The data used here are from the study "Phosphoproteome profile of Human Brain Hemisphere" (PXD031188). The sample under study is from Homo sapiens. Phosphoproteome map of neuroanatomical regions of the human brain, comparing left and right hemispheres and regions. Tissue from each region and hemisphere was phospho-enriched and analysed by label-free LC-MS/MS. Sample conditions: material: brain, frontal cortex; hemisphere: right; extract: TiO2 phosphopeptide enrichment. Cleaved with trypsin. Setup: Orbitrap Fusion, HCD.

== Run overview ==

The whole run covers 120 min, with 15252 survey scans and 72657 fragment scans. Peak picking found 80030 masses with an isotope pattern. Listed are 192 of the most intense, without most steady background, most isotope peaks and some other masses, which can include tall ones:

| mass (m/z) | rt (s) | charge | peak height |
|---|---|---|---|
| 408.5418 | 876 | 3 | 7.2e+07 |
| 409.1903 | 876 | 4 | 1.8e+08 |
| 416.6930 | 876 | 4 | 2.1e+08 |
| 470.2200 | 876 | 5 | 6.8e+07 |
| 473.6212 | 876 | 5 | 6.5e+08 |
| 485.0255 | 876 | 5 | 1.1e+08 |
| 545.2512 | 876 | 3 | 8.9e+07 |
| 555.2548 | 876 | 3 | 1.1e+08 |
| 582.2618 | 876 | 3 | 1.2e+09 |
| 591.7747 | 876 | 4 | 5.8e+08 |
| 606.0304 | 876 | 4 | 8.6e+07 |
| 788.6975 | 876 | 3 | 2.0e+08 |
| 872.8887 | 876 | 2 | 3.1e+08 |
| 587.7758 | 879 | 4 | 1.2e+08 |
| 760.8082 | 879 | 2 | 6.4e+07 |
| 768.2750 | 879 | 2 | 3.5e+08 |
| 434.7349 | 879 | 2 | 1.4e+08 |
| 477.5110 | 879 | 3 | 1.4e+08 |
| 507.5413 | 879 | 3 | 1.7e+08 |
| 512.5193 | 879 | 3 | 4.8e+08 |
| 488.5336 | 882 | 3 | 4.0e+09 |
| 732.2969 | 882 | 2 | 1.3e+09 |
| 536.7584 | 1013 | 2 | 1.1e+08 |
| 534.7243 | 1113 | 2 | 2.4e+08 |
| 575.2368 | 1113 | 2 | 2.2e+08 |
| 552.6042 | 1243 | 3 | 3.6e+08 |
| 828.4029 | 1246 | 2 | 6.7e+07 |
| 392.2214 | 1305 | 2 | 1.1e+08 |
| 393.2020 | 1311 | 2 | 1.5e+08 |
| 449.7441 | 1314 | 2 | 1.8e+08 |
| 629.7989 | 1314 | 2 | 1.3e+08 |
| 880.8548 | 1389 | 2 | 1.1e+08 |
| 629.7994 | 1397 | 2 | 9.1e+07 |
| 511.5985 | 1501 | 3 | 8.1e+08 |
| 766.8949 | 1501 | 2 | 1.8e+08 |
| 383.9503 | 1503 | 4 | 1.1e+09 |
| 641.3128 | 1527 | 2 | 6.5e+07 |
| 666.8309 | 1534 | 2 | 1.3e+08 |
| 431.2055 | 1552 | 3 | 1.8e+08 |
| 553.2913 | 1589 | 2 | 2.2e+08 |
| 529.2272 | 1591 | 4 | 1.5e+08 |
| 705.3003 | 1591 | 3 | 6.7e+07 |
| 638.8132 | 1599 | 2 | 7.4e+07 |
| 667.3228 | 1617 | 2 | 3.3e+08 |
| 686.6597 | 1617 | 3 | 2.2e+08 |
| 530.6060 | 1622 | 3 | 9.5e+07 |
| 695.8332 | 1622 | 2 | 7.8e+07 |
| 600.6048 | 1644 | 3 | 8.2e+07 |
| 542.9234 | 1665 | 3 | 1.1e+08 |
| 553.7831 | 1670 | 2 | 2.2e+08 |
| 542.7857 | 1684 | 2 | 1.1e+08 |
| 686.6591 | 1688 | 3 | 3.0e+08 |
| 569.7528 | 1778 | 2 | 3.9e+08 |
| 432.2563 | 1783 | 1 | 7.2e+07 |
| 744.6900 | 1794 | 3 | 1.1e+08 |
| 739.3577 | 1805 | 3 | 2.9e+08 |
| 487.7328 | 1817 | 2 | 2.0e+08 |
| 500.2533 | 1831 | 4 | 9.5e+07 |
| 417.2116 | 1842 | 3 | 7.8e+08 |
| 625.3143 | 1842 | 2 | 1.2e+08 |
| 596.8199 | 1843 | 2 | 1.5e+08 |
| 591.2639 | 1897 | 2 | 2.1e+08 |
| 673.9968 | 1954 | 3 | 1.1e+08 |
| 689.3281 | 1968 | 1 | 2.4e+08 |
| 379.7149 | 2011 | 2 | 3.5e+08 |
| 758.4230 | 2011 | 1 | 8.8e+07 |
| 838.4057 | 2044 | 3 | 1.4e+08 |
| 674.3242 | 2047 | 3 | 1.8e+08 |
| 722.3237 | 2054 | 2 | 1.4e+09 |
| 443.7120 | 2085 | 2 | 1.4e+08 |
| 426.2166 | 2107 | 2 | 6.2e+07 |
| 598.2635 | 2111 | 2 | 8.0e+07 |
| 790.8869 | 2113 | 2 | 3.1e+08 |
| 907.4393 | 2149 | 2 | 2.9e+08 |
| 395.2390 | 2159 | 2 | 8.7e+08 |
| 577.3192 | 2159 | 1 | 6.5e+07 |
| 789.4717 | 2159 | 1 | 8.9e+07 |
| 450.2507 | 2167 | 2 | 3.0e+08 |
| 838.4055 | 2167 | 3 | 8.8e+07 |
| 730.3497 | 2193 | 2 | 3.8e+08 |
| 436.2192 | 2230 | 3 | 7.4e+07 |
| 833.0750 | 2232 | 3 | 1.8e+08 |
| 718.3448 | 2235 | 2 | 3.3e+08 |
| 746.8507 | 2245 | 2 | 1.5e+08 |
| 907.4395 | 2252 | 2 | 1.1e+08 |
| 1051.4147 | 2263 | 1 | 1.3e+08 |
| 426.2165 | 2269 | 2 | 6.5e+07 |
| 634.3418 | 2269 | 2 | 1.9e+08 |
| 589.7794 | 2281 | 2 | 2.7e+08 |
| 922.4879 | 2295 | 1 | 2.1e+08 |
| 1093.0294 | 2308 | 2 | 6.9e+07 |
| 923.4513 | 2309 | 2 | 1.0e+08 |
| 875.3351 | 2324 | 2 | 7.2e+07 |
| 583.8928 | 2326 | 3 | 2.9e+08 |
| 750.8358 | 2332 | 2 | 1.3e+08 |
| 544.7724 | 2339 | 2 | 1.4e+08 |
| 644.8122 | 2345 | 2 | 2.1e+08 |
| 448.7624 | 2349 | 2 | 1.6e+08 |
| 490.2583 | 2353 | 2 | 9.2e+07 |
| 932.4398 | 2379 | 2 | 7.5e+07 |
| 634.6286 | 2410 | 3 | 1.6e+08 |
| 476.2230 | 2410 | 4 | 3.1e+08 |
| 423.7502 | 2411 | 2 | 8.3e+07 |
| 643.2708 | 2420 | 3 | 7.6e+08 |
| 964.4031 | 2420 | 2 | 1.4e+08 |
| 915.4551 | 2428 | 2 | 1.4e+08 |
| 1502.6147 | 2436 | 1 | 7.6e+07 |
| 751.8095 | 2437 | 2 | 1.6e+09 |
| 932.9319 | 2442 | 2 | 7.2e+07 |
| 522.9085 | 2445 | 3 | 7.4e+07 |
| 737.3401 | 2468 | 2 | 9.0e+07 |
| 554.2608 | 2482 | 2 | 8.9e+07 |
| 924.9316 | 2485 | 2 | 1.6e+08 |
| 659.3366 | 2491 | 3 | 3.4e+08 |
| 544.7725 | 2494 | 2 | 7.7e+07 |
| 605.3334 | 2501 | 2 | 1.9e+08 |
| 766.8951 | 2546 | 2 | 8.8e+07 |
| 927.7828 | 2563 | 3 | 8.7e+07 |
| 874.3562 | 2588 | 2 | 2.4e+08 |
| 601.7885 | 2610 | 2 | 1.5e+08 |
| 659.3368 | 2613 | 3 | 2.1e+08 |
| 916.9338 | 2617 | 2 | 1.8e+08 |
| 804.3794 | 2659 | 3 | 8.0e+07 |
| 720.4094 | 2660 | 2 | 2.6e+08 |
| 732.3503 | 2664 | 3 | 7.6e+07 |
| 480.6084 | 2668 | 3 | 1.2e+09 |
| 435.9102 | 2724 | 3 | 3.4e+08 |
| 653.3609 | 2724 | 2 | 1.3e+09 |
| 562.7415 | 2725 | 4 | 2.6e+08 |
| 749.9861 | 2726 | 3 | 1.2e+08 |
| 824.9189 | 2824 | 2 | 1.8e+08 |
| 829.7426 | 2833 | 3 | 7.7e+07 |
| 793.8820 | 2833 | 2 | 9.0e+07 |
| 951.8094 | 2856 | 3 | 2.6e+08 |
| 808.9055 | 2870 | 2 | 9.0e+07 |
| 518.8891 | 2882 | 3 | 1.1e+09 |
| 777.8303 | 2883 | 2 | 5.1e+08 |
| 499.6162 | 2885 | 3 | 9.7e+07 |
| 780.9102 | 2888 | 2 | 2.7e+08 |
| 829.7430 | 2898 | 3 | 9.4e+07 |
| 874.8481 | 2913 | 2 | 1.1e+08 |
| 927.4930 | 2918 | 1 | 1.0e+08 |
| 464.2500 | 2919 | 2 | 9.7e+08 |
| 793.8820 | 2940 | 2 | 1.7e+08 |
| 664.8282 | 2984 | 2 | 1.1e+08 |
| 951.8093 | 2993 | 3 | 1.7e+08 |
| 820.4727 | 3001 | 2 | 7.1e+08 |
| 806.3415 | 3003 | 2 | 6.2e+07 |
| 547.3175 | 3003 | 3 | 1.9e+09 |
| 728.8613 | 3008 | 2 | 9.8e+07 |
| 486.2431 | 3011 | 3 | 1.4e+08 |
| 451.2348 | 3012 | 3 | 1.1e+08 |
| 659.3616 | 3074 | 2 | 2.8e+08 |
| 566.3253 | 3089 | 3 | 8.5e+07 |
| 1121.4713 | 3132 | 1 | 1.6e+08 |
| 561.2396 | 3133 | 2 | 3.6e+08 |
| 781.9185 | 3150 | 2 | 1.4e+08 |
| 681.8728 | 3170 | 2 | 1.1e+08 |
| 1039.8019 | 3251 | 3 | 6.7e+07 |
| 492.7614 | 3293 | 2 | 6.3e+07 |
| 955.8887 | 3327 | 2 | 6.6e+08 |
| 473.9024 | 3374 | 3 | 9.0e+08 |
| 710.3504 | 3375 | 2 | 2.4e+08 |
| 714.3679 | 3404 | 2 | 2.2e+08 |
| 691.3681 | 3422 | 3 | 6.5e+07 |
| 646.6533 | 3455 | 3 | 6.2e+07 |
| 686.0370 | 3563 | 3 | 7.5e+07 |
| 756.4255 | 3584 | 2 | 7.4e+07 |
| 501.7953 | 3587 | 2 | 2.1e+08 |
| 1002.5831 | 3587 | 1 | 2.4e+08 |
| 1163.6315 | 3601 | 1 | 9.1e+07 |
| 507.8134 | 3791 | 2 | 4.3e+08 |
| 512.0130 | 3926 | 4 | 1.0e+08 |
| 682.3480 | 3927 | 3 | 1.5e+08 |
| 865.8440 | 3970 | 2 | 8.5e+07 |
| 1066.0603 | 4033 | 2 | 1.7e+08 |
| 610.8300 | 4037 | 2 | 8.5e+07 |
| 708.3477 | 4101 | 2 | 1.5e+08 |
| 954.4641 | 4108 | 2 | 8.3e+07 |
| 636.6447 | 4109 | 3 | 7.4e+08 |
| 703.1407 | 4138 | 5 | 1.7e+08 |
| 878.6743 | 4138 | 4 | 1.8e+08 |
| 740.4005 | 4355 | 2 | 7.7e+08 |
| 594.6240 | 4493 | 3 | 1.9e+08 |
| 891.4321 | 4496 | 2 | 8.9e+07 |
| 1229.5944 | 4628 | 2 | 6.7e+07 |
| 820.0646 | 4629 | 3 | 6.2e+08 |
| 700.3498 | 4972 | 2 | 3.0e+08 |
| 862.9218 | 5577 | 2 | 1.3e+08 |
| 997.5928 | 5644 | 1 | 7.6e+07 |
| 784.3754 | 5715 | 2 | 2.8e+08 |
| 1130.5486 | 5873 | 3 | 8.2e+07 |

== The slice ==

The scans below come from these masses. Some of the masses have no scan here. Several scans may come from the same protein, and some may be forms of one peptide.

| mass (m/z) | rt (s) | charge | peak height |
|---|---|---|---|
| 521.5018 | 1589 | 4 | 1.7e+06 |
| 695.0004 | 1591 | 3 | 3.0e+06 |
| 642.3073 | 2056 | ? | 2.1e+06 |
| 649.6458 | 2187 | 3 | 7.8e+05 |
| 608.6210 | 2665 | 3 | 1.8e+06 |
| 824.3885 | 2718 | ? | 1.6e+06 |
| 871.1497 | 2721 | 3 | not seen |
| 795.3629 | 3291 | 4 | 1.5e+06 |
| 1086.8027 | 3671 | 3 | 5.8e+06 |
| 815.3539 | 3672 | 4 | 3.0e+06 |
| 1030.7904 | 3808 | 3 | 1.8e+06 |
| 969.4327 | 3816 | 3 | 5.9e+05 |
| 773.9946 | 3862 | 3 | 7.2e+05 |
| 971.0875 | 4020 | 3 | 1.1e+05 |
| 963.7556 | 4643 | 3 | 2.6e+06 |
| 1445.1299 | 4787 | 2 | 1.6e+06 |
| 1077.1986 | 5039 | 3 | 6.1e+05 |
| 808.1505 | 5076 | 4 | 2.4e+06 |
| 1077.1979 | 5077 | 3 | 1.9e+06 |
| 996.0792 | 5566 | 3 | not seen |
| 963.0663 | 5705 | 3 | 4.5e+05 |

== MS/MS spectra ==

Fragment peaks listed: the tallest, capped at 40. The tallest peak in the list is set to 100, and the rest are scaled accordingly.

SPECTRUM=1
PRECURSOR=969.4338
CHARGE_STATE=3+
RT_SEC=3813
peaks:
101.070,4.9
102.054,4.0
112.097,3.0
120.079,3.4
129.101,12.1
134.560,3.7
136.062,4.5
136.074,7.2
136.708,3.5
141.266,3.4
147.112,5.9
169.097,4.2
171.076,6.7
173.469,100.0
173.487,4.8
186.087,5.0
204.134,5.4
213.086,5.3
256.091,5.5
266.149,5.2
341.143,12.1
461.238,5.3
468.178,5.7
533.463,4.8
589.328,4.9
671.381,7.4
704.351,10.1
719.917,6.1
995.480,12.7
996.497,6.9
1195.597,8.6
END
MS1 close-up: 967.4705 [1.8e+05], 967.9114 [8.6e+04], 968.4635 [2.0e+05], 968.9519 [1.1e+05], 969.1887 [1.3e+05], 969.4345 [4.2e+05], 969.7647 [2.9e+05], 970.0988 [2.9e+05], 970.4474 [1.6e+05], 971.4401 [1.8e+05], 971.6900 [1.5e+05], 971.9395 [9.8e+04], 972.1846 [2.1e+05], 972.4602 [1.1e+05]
Fragment matches: 147.112 -> y1, 204.134 -> y2, 461.238 -> y4, 589.328 -> y5, 704.351 -> y6, 995.480 -> y8, 1195.597 -> y10, 186.087 -> b2, 129.101 -> y1-H2O, 256.091 -> b3-NH3, 468.178 -> b5-NH3, 101.070 -> a1, 341.143 -> int. PDQ, 102.054 -> E immonium, 136.074 -> Y immonium
Suggested sequence: QGSPDQVS[Phospho]PVSEMTSTSLYQDKQEGK
Estimated probability: 45%
Close rivals: QGSPDQVSPVS[Phospho]EMTSTSLYQDKQEGK (10%); QGSPDQVSPVSEMTS[Phospho]TSLYQDKQEGK (10%); QGSPDQVSPVSEMT[Phospho]STSLYQDKQEGK (5%)
These differ only in where the modification sits.
Source protein: Microtubule-associated protein 1B (MAP1B, P46821), if the peptide is right

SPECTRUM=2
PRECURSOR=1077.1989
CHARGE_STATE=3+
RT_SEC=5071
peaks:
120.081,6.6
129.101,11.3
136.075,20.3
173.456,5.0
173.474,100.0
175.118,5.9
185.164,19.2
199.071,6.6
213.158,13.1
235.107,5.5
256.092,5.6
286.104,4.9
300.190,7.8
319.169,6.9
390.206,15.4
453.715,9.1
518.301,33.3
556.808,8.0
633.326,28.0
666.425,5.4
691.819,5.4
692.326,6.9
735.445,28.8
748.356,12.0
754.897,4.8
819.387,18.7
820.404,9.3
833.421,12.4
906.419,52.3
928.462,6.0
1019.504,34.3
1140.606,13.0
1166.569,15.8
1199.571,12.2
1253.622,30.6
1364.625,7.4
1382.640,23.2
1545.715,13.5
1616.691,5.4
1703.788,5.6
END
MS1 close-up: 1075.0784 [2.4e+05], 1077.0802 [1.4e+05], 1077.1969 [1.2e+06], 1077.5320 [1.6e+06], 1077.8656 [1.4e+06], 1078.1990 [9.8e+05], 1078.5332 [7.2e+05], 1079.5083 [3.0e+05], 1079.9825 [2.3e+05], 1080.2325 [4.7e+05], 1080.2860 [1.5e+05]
Fragment matches: 175.118 -> y1, 319.169 -> y3, 390.206 -> y4, 518.301 -> y5, 633.326 -> y6, 748.356 -> y7, 819.387 -> y8, 906.419 -> y9, 453.715 -> y9++, 1019.504 -> y10, 1166.569 -> y11, 1382.640 -> y13, 691.819 -> y13++, 1545.715 -> y14, 1703.788 -> y16, 213.158 -> b2, 300.190 -> b3, 666.425 -> b6, 833.421 -> b7, 1140.606 -> b10, 1364.625 -> y13-H2O, 735.445 -> b7-H3PO4, 754.897 -> b14-H2O++, 185.164 -> a2, 235.107 -> int. AY, 120.081 -> F immonium, 136.075 -> Y immonium, 692.326 -> y13++ isotope
Suggested sequence: VLSPLRS[Phospho]PPLIGSESAYESFLSADDKASGR
Estimated probability: 98%
Source protein: Microtubule-associated protein 1B (MAP1B, P46821)

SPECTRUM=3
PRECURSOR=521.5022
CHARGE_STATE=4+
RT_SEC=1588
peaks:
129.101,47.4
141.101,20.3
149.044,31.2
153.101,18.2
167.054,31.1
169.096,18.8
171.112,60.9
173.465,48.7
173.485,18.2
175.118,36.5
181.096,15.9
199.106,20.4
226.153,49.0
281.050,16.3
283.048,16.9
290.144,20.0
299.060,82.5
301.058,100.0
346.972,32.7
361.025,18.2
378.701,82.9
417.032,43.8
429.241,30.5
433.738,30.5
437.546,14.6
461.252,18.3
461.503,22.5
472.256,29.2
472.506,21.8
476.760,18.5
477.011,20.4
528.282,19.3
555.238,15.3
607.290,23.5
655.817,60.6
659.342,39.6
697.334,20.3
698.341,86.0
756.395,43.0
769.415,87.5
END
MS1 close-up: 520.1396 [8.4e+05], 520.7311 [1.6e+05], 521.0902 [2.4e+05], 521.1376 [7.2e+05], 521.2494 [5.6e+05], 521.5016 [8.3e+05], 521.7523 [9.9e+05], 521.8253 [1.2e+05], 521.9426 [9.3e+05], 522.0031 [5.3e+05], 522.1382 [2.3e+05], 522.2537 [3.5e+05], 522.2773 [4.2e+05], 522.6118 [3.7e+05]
Fragment matches: 175.118 -> y1, 290.144 -> y2, 659.342 -> y6, 756.395 -> y7, 378.701 -> y7++, 607.290 -> y12++, 655.817 -> y13++, 437.546 -> y13+++, 199.106 -> b2, 697.334 -> y14-H3PO4++, 181.096 -> b2-H2O, 171.112 -> a2, 555.238 -> int. PPSSGE
Suggested sequence: TPPAPKT[Phospho]PPSSGEPPKSGDR
Estimated probability: 85%
Source protein: Microtubule-associated protein tau (MAPT, P10636)

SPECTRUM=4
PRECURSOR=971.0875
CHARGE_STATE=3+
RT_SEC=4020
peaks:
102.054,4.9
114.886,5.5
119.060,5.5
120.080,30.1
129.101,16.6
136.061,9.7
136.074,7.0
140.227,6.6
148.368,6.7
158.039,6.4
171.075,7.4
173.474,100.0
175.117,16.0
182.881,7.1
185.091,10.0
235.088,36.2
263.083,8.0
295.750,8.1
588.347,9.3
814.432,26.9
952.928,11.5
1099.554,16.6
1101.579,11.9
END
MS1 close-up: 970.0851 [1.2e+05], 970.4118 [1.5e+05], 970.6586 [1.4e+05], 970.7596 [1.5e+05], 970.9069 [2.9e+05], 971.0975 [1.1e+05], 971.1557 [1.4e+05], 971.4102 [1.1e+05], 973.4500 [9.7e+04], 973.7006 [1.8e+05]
Fragment matches: none made
Suggested sequence: unassigned

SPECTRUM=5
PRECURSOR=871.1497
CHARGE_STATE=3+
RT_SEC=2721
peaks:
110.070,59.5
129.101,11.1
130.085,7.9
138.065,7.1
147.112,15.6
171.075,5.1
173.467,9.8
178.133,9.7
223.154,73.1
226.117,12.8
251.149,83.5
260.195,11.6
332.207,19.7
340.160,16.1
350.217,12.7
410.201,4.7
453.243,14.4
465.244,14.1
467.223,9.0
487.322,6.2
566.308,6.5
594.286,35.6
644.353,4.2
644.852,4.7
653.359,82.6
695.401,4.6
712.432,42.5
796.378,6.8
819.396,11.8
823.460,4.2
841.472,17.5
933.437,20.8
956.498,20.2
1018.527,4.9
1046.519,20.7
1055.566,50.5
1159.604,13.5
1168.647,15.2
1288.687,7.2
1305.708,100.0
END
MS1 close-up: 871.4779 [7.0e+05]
Fragment matches: 796.378 -> y6, 933.437 -> y7, 467.223 -> y7++, 1046.519 -> y8, 1159.604 -> y9, 110.070 -> H immonium
Suggested sequence: EMLVLTATPVTPKALLHFNSIC[Carbamidomethyl]R
Estimated probability: 75%
Source protein: F-box only protein 41 (FBXO41, Q8TF61), if the peptide is right

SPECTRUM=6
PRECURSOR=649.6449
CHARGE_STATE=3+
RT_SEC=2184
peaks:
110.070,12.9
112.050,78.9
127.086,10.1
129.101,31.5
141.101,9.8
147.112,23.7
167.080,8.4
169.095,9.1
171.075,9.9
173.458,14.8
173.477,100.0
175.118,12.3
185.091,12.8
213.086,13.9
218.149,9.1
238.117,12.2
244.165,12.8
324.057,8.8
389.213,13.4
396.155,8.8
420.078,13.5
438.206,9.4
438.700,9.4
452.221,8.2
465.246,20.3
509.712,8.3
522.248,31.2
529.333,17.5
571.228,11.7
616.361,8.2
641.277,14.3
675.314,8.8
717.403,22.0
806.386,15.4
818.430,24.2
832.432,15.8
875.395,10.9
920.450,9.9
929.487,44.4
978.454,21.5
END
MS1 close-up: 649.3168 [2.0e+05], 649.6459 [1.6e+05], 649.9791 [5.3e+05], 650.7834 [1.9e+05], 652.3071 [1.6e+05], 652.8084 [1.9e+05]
Fragment matches: 147.112 -> y1, 218.149 -> y2, 529.333 -> y5, 616.361 -> y6, 717.403 -> y7, 832.432 -> y8, 929.487 -> y9, 465.246 -> y9++, 396.155 -> b7++, 509.712 -> b9++, 129.101 -> y1-H2O, 920.450 -> b9-H3PO4, 110.070 -> H immonium
Suggested sequence: KSHSS[Phospho]PSLNPDTSPITAK
Estimated probability: 50%
Close rivals: KSHSSPS[Phospho]LNPDTSPITAK (15%); KSHS[Phospho]SPSLNPDTSPITAK (15%); KS[Phospho]HSSPSLNPDTSPITAK (10%)
These differ only in where the modification sits.
Source protein: PH and SEC7 domain-containing protein 3 (PSD3, Q9NYI0)

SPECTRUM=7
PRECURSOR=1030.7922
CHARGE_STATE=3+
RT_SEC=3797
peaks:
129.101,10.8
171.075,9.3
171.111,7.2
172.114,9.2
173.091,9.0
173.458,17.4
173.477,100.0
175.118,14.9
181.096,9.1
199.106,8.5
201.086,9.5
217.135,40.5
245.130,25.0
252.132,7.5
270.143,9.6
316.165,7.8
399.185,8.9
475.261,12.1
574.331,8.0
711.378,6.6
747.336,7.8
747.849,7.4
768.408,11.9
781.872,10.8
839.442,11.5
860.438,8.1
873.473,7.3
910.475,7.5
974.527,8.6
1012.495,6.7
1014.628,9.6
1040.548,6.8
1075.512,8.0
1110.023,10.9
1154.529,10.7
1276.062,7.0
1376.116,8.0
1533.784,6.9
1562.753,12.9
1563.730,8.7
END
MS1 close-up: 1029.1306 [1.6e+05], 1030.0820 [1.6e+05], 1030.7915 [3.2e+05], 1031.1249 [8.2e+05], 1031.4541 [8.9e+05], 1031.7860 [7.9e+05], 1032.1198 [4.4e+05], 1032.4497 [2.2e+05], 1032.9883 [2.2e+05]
Fragment matches: 175.118 -> y1, 475.261 -> y4, 574.331 -> y5, 711.378 -> y6, 768.408 -> y7, 839.442 -> y8, 910.475 -> y9, 1154.529 -> y11, 1562.753 -> y15-H3PO4, 781.872 -> y15-H3PO4++, 171.075 -> b2-H2O, 252.132 -> int. PTA-H2O, 270.143 -> int. PTA, 399.185 -> int. PTAE
Suggested sequence: STPTAEAEEAGIGDTPS[Phospho]LEDEAAGHVTQAR
Estimated probability: 60%
Close rivals: ST[Phospho]PTAEAEEAGIGDTPSLEDEAAGHVTQAR (10%); S[Phospho]TPTAEAEEAGIGDTPSLEDEAAGHVTQAR (10%)
These differ only in where the modification sits.
Source protein: a variant or close relative of Microtubule-associated protein tau (MAPT, P10636)

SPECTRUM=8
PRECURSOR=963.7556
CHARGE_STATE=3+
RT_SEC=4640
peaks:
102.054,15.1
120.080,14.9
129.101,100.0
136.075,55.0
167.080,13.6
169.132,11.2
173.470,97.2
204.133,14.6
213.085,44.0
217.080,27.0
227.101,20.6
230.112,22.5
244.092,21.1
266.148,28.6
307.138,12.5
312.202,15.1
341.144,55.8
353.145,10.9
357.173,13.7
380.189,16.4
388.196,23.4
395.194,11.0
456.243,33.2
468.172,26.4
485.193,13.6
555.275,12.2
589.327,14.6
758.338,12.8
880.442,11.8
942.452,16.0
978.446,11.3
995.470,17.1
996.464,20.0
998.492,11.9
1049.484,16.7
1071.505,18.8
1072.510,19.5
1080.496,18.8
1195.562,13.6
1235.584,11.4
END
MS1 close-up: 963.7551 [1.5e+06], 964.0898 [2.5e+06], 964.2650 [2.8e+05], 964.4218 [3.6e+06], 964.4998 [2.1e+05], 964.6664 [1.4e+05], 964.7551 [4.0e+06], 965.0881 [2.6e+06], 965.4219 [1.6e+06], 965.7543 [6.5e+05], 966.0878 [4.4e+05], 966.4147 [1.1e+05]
Fragment matches: 204.133 -> y2, 589.327 -> y5, 995.470 -> y8, 353.145 -> b4, 468.172 -> b5, 129.101 -> y1-H2O, 978.446 -> y8-NH3, 102.054 -> E immonium, 136.075 -> Y immonium, 996.464 -> y8 isotope
Suggested sequence: [Gln->pyro-Glu]-QGSPDQVS[Phospho]PVSEMTSTSLYQDKQEGK
Estimated probability: 20%
Close rivals: [Gln->pyro-Glu]-QGSPDQVSPVSEMTSTS[Phospho]LYQDKQEGK (15%); [Gln->pyro-Glu]-QGSPDQVSPVSEMTS[Phospho]TSLYQDKQEGK (10%); [Gln->pyro-Glu]-QGSPDQVSPVSEMTST[Phospho]SLYQDKQEGK (5%)
These differ only in where the modification sits.
Source protein: Microtubule-associated protein 1B (MAP1B, P46821), if the peptide is right

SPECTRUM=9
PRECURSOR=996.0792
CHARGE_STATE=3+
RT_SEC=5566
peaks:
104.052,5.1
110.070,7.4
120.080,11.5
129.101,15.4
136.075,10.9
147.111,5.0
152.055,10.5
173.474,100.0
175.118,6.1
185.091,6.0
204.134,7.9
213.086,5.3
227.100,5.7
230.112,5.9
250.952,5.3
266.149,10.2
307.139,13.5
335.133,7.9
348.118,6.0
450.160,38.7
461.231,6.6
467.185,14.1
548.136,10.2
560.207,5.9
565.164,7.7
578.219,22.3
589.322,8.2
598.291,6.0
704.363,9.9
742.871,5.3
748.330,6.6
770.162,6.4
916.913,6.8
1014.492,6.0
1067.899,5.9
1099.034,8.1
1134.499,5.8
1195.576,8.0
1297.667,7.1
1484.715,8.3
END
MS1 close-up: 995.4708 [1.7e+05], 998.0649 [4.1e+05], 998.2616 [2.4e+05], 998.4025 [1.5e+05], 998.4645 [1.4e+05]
Fragment matches: 147.111 -> y1, 204.134 -> y2, 461.231 -> y4, 589.322 -> y5, 704.363 -> y6, 1195.576 -> y10, 598.291 -> y10++, 1484.715 -> y13, 742.871 -> y13++, 1014.492 -> y18++, 565.164 -> b5, 129.101 -> y1-H2O, 467.185 -> b5-H3PO4, 548.136 -> b5-NH3, 348.118 -> int. SEM, 104.052 -> M immonium, 136.075 -> Y immonium
Suggested sequence: QGS[Phospho]PDQVS[Phospho]PVSEMTSTSLYQDKQEGK
Estimated probability: 85%
Source protein: Microtubule-associated protein 1B (MAP1B, P46821)

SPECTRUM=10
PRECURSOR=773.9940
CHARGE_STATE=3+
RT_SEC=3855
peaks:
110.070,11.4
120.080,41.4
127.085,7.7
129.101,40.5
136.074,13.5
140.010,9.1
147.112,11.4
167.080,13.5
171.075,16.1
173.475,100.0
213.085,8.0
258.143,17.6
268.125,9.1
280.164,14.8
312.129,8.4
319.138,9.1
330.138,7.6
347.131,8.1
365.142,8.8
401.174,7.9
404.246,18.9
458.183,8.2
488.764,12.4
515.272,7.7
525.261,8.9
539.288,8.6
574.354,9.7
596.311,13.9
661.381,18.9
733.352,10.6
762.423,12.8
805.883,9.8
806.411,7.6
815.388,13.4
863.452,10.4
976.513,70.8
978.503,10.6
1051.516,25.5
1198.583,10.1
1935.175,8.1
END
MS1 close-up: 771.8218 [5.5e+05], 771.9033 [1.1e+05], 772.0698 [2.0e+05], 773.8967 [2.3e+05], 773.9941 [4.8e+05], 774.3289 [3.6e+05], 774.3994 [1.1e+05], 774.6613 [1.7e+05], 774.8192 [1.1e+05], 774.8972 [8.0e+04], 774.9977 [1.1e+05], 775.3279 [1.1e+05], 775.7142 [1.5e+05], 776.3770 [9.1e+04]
Fragment matches: 147.112 -> y1, 404.246 -> y3, 574.354 -> y5, 661.381 -> y6, 762.423 -> y7, 1051.516 -> y10, 1198.583 -> y11, 129.101 -> y1-H2O, 258.143 -> y2-H2O, 733.352 -> y14-H3PO4++, 120.080 -> F immonium, 136.074 -> Y immonium
Suggested sequence: ESS[Phospho]PLYS[Phospho]PTFSDSTSAVKEK
Estimated probability: 65%
Close rivals: ES[Phospho]SPLYS[Phospho]PTFSDSTSAVKEK (15%); ESSPLY[Phospho]S[Phospho]PTFSDSTSAVKEK (5%)
These differ only in where the modification sits.
Source protein: Microtubule-associated protein 1B (MAP1B, P46821)

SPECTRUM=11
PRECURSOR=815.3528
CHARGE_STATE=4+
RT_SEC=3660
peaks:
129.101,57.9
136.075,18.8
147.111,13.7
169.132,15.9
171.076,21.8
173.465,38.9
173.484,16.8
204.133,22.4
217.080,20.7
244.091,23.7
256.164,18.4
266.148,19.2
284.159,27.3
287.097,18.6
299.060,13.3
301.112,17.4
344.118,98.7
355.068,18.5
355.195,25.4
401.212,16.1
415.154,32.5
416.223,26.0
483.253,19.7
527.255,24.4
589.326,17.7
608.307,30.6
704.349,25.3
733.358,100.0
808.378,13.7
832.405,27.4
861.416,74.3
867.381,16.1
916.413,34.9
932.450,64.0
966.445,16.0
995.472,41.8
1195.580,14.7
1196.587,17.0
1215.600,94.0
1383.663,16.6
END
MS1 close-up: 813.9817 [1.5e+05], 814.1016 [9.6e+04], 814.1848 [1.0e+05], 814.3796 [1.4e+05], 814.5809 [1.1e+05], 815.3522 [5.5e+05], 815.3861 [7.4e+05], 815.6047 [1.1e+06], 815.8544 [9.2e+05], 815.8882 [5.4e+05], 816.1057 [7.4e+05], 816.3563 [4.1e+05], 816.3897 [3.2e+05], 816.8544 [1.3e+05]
Relative to scan 9, this peptide measures about 272.17 Da heavier. Recurring here: scan 9's y1, y2, y5, y6 and y10.
Fragment matches: 147.111 -> y1, 204.133 -> y2, 589.326 -> y5, 704.349 -> y6, 832.405 -> y7, 995.472 -> y8, 1195.580 -> y10, 1383.663 -> y12, 808.378 -> y14++, 916.413 -> y16++, 401.212 -> b4, 129.101 -> y1-H2O, 527.255 -> b6-H3PO4, 867.381 -> b9-H3PO4, 966.445 -> b10-H3PO4, 266.148 -> int. PVS-H2O, 284.159 -> int. PVS, 136.075 -> Y immonium, 1196.587 -> y10 isotope
Suggested sequence: SGKQGS[Phospho]PDQVS[Phospho]PVSEMTSTSLYQDKQEGK
Estimated probability: 95%
Source protein: Microtubule-associated protein 1B (MAP1B, P46821)

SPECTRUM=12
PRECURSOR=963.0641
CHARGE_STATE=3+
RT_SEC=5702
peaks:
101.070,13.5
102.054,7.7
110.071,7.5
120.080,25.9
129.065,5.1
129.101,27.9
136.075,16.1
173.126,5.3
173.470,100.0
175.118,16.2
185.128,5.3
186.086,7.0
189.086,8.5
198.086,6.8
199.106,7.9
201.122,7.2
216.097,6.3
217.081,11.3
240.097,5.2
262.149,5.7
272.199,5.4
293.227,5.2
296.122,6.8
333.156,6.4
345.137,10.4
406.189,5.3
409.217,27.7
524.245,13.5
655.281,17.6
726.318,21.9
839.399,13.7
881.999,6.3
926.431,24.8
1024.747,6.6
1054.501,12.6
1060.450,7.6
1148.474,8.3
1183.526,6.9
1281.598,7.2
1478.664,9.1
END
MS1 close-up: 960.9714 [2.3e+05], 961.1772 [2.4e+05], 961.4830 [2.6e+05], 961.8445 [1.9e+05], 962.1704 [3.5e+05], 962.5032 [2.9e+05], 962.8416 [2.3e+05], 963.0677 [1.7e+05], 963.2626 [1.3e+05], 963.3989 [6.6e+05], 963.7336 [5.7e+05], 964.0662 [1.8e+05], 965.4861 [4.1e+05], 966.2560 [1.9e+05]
Fragment matches: 175.118 -> y1, 262.149 -> y2, 409.217 -> y3, 524.245 -> y4, 655.281 -> y5, 726.318 -> y6, 839.399 -> y7, 926.431 -> y8, 1054.501 -> y9, 1183.526 -> y10, 217.081 -> b2, 345.137 -> b3, 1478.664 -> y13-H3PO4, 189.086 -> a2, 173.126 -> int. SI-CO, 185.128 -> int. LA, 186.086 -> int. GQ, 198.086 -> int. QS-H2O, 201.122 -> int. SI, 216.097 -> int. QS, 101.070 -> Q immonium, 102.054 -> E immonium, 120.080 -> F immonium
Suggested sequence: SEQSSMSIEFGQES[Phospho]PEQSLAMDFSR
Estimated probability: 70%
Close rivals: SEQS[Phospho]SMSIEFGQESPEQSLAMDFSR (10%); SEQSS[Phospho]MSIEFGQESPEQSLAMDFSR (10%); SEQSSMS[Phospho]IEFGQESPEQSLAMDFSR (10%)
These differ only in where the modification sits.
Source protein: Microtubule-associated protein 1B (MAP1B, P46821)

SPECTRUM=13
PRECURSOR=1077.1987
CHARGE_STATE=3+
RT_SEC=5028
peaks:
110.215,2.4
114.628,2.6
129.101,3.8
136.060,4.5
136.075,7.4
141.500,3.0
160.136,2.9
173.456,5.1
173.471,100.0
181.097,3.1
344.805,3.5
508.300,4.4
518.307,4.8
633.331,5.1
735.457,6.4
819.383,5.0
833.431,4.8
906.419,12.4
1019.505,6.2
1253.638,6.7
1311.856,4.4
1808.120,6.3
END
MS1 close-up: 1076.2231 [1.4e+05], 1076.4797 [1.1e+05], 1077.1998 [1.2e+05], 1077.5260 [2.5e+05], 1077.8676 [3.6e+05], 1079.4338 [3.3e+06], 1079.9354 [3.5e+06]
Fragment matches: 518.307 -> y5, 633.331 -> y6, 819.383 -> y8, 906.419 -> y9, 1019.505 -> y10, 833.431 -> b7, 735.457 -> b7-H3PO4, 136.075 -> Y immonium
Suggested sequence: VLSPLRS[Phospho]PPLIGSESAYESFLSADDKASGR
Estimated probability: 30%
Close rivals: VLS[Phospho]PLRSPPLIGSESAYESFLSADDKASGR (25%)
These differ only in where the modification sits.
Source protein: Microtubule-associated protein 1B (MAP1B, P46821), if the peptide is right

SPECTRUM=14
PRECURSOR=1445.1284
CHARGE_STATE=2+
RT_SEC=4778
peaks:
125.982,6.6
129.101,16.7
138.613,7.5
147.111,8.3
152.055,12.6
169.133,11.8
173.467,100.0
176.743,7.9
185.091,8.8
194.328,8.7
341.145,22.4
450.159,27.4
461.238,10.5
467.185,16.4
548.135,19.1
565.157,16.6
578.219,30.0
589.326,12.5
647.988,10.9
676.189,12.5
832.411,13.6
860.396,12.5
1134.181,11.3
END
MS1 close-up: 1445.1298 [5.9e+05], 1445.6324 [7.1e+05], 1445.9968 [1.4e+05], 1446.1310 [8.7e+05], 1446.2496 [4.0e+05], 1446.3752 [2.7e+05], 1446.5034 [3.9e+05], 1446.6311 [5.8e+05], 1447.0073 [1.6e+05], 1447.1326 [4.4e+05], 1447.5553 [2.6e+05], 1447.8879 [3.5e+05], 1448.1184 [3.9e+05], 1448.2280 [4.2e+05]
Compared with scan 9, this peptide measures about 96.97 Da lighter. Recurring here: that scan's y1, y4 and y5.
Fragment matches: 147.111 -> y1, 461.238 -> y4, 589.326 -> y5, 832.411 -> y7, 548.135 -> b5, 676.189 -> b6, 129.101 -> y1-H2O, 450.159 -> b5-H3PO4, 578.219 -> b6-H3PO4, 341.145 -> int. PDQ
Suggested sequence: [Gln->pyro-Glu]-QGS[Phospho]PDQVSPVSEMTSTSLYQDKQEGK
Estimated probability: 60%
Source protein: Microtubule-associated protein 1B (MAP1B, P46821), if the peptide is right

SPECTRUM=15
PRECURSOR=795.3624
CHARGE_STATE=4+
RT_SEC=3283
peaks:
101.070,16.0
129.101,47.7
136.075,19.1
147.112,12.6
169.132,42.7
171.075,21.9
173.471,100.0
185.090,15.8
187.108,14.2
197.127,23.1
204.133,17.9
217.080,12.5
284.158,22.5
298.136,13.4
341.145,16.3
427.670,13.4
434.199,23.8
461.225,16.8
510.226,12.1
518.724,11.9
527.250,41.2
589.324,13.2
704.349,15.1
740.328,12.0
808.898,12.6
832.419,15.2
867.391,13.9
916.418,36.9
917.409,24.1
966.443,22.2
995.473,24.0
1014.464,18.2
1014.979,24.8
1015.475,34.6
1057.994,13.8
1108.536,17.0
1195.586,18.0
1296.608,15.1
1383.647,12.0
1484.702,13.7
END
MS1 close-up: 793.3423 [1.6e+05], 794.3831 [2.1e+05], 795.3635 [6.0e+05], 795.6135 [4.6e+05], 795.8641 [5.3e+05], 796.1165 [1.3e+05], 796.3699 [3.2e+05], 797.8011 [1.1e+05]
Compared with scan 11, this peptide measures about 79.96 Da lighter. Recurring here: scan 11's y2, y5, y6, y7, y8, y10, y12 and y16++.
Fragment matches: 147.112 -> y1, 204.133 -> y2, 461.225 -> y4, 589.324 -> y5, 704.349 -> y6, 832.419 -> y7, 995.473 -> y8, 1108.536 -> y9, 1195.586 -> y10, 1383.647 -> y12, 1484.702 -> y13, 916.418 -> y16++, 1014.464 -> y18++, 1057.994 -> y19++, 129.101 -> y1-H2O, 187.108 -> y2-NH3, 527.250 -> b6-H3PO4, 867.391 -> b9-H3PO4, 434.199 -> b9-H3PO4++, 966.443 -> b10-H3PO4, 284.158 -> int. VSP, 341.145 -> int. PDQ, 101.070 -> Q immonium, 136.075 -> Y immonium
Suggested sequence: SGKQGS[Phospho]PDQVSPVSEMTSTSLYQDKQEGK
Estimated probability: 80%
Close rivals: S[Phospho]GKQGSPDQVSPVSEMTSTSLYQDKQEGK (10%)
These differ only in where the modification sits.
Source protein: Microtubule-associated protein 1B (MAP1B, P46821)

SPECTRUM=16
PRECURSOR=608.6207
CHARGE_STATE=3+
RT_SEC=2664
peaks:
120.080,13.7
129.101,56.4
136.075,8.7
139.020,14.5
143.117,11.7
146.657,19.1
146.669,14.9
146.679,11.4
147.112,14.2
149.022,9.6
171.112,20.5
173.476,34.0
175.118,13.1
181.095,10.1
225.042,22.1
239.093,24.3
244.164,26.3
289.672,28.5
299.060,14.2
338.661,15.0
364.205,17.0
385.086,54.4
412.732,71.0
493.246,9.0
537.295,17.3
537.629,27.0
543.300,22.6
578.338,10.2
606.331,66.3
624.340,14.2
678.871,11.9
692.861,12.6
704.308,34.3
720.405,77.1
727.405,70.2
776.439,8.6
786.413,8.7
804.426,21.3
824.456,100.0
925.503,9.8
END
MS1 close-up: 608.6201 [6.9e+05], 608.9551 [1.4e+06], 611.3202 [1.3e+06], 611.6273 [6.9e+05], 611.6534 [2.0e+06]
Fragment matches: 147.112 -> y1, 244.164 -> y2, 727.405 -> y6, 364.205 -> y6++, 824.456 -> y7, 412.732 -> y7++, 925.503 -> y8, 129.101 -> y1-H2O, 704.308 -> b6-H3PO4
Suggested sequence: S[Phospho]RTPS[Phospho]LPTPPTREPK
Estimated probability: 25%
Close rivals: S[Phospho]RT[Phospho]PSLPTPPTREPK (20%); SRT[Phospho]PS[Phospho]LPTPPTREPK (15%); S[Phospho]RTPSLPT[Phospho]PPTREPK (10%)
These differ only in where the modification sits.
Source protein: Microtubule-associated protein tau (MAPT, P10636), if the peptide is right

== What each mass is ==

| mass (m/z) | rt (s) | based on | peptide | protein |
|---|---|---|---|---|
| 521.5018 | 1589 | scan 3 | TPPAPKT[Phospho]PPSSGEPPKSGDR | MAPT |
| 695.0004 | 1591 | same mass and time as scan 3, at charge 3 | TPPAPKT[Phospho]PPSSGEPPKSGDR | MAPT |
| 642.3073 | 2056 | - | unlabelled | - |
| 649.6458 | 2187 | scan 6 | KSHSS[Phospho]PSLNPDTSPITAK (site uncertain) | PSD3 |
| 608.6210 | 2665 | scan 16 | S[Phospho]RTPS[Phospho]LPTPPTREPK (only a guess) | MAPT, if the peptide is right |
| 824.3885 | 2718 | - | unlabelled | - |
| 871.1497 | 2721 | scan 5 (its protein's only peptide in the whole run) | EMLVLTATPVTPKALLHFNSIC[Carbamidomethyl]R (uncertain) | FBXO41, if the peptide is right (rests on one peptide) |
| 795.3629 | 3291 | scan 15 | SGKQGS[Phospho]PDQVSPVSEMTSTSLYQDKQEGK (site uncertain) | MAP1B |
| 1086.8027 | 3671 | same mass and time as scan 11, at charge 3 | SGKQGS[Phospho]PDQVS[Phospho]PVSEMTSTSLYQDKQEGK | MAP1B |
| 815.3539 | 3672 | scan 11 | SGKQGS[Phospho]PDQVS[Phospho]PVSEMTSTSLYQDKQEGK | MAP1B |
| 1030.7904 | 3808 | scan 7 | STPTAEAEEAGIGDTPS[Phospho]LEDEAAGHVTQAR (site uncertain) | a variant or close relative of MAPT |
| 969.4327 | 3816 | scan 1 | QGSPDQVS[Phospho]PVSEMTSTSLYQDKQEGK (only a guess) | MAP1B, if the peptide is right |
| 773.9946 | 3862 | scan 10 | ESS[Phospho]PLYS[Phospho]PTFSDSTSAVKEK (site uncertain) | MAP1B |
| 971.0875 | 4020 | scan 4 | unlabelled | - |
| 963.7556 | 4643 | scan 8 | [Gln->pyro-Glu]-QGSPDQVS[Phospho]PVSEMTSTSLYQDKQEGK (only a guess) | MAP1B, if the peptide is right |
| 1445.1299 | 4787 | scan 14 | [Gln->pyro-Glu]-QGS[Phospho]PDQVSPVSEMTSTSLYQDKQEGK (uncertain) | MAP1B, if the peptide is right |
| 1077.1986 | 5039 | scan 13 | VLSPLRS[Phospho]PPLIGSESAYESFLSADDKASGR (only a guess) | MAP1B, if the peptide is right |
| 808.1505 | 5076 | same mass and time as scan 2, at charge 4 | VLSPLRS[Phospho]PPLIGSESAYESFLSADDKASGR | MAP1B |
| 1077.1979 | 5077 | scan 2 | VLSPLRS[Phospho]PPLIGSESAYESFLSADDKASGR | MAP1B |
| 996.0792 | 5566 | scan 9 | QGS[Phospho]PDQVS[Phospho]PVSEMTSTSLYQDKQEGK | MAP1B |
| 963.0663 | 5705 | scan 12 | SEQSSMSIEFGQES[Phospho]PEQSLAMDFSR (site uncertain) | MAP1B |

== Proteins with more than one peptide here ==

- Scans 2, 9, 10, 11, 12 and 15: 5 peptides of Microtubule-associated protein 1B (MAP1B, P46821). These scans cover residues 1394-1423, 1433-1461, 1640-1664 and 1791-1810 of its 2468 residues. Scans 1, 8, 13 and 14 may belong here too.
- Scans 3 and 7: 2 peptides of Microtubule-associated protein tau (MAPT, P10636) or of its close relatives. Scan 16 may belong here too.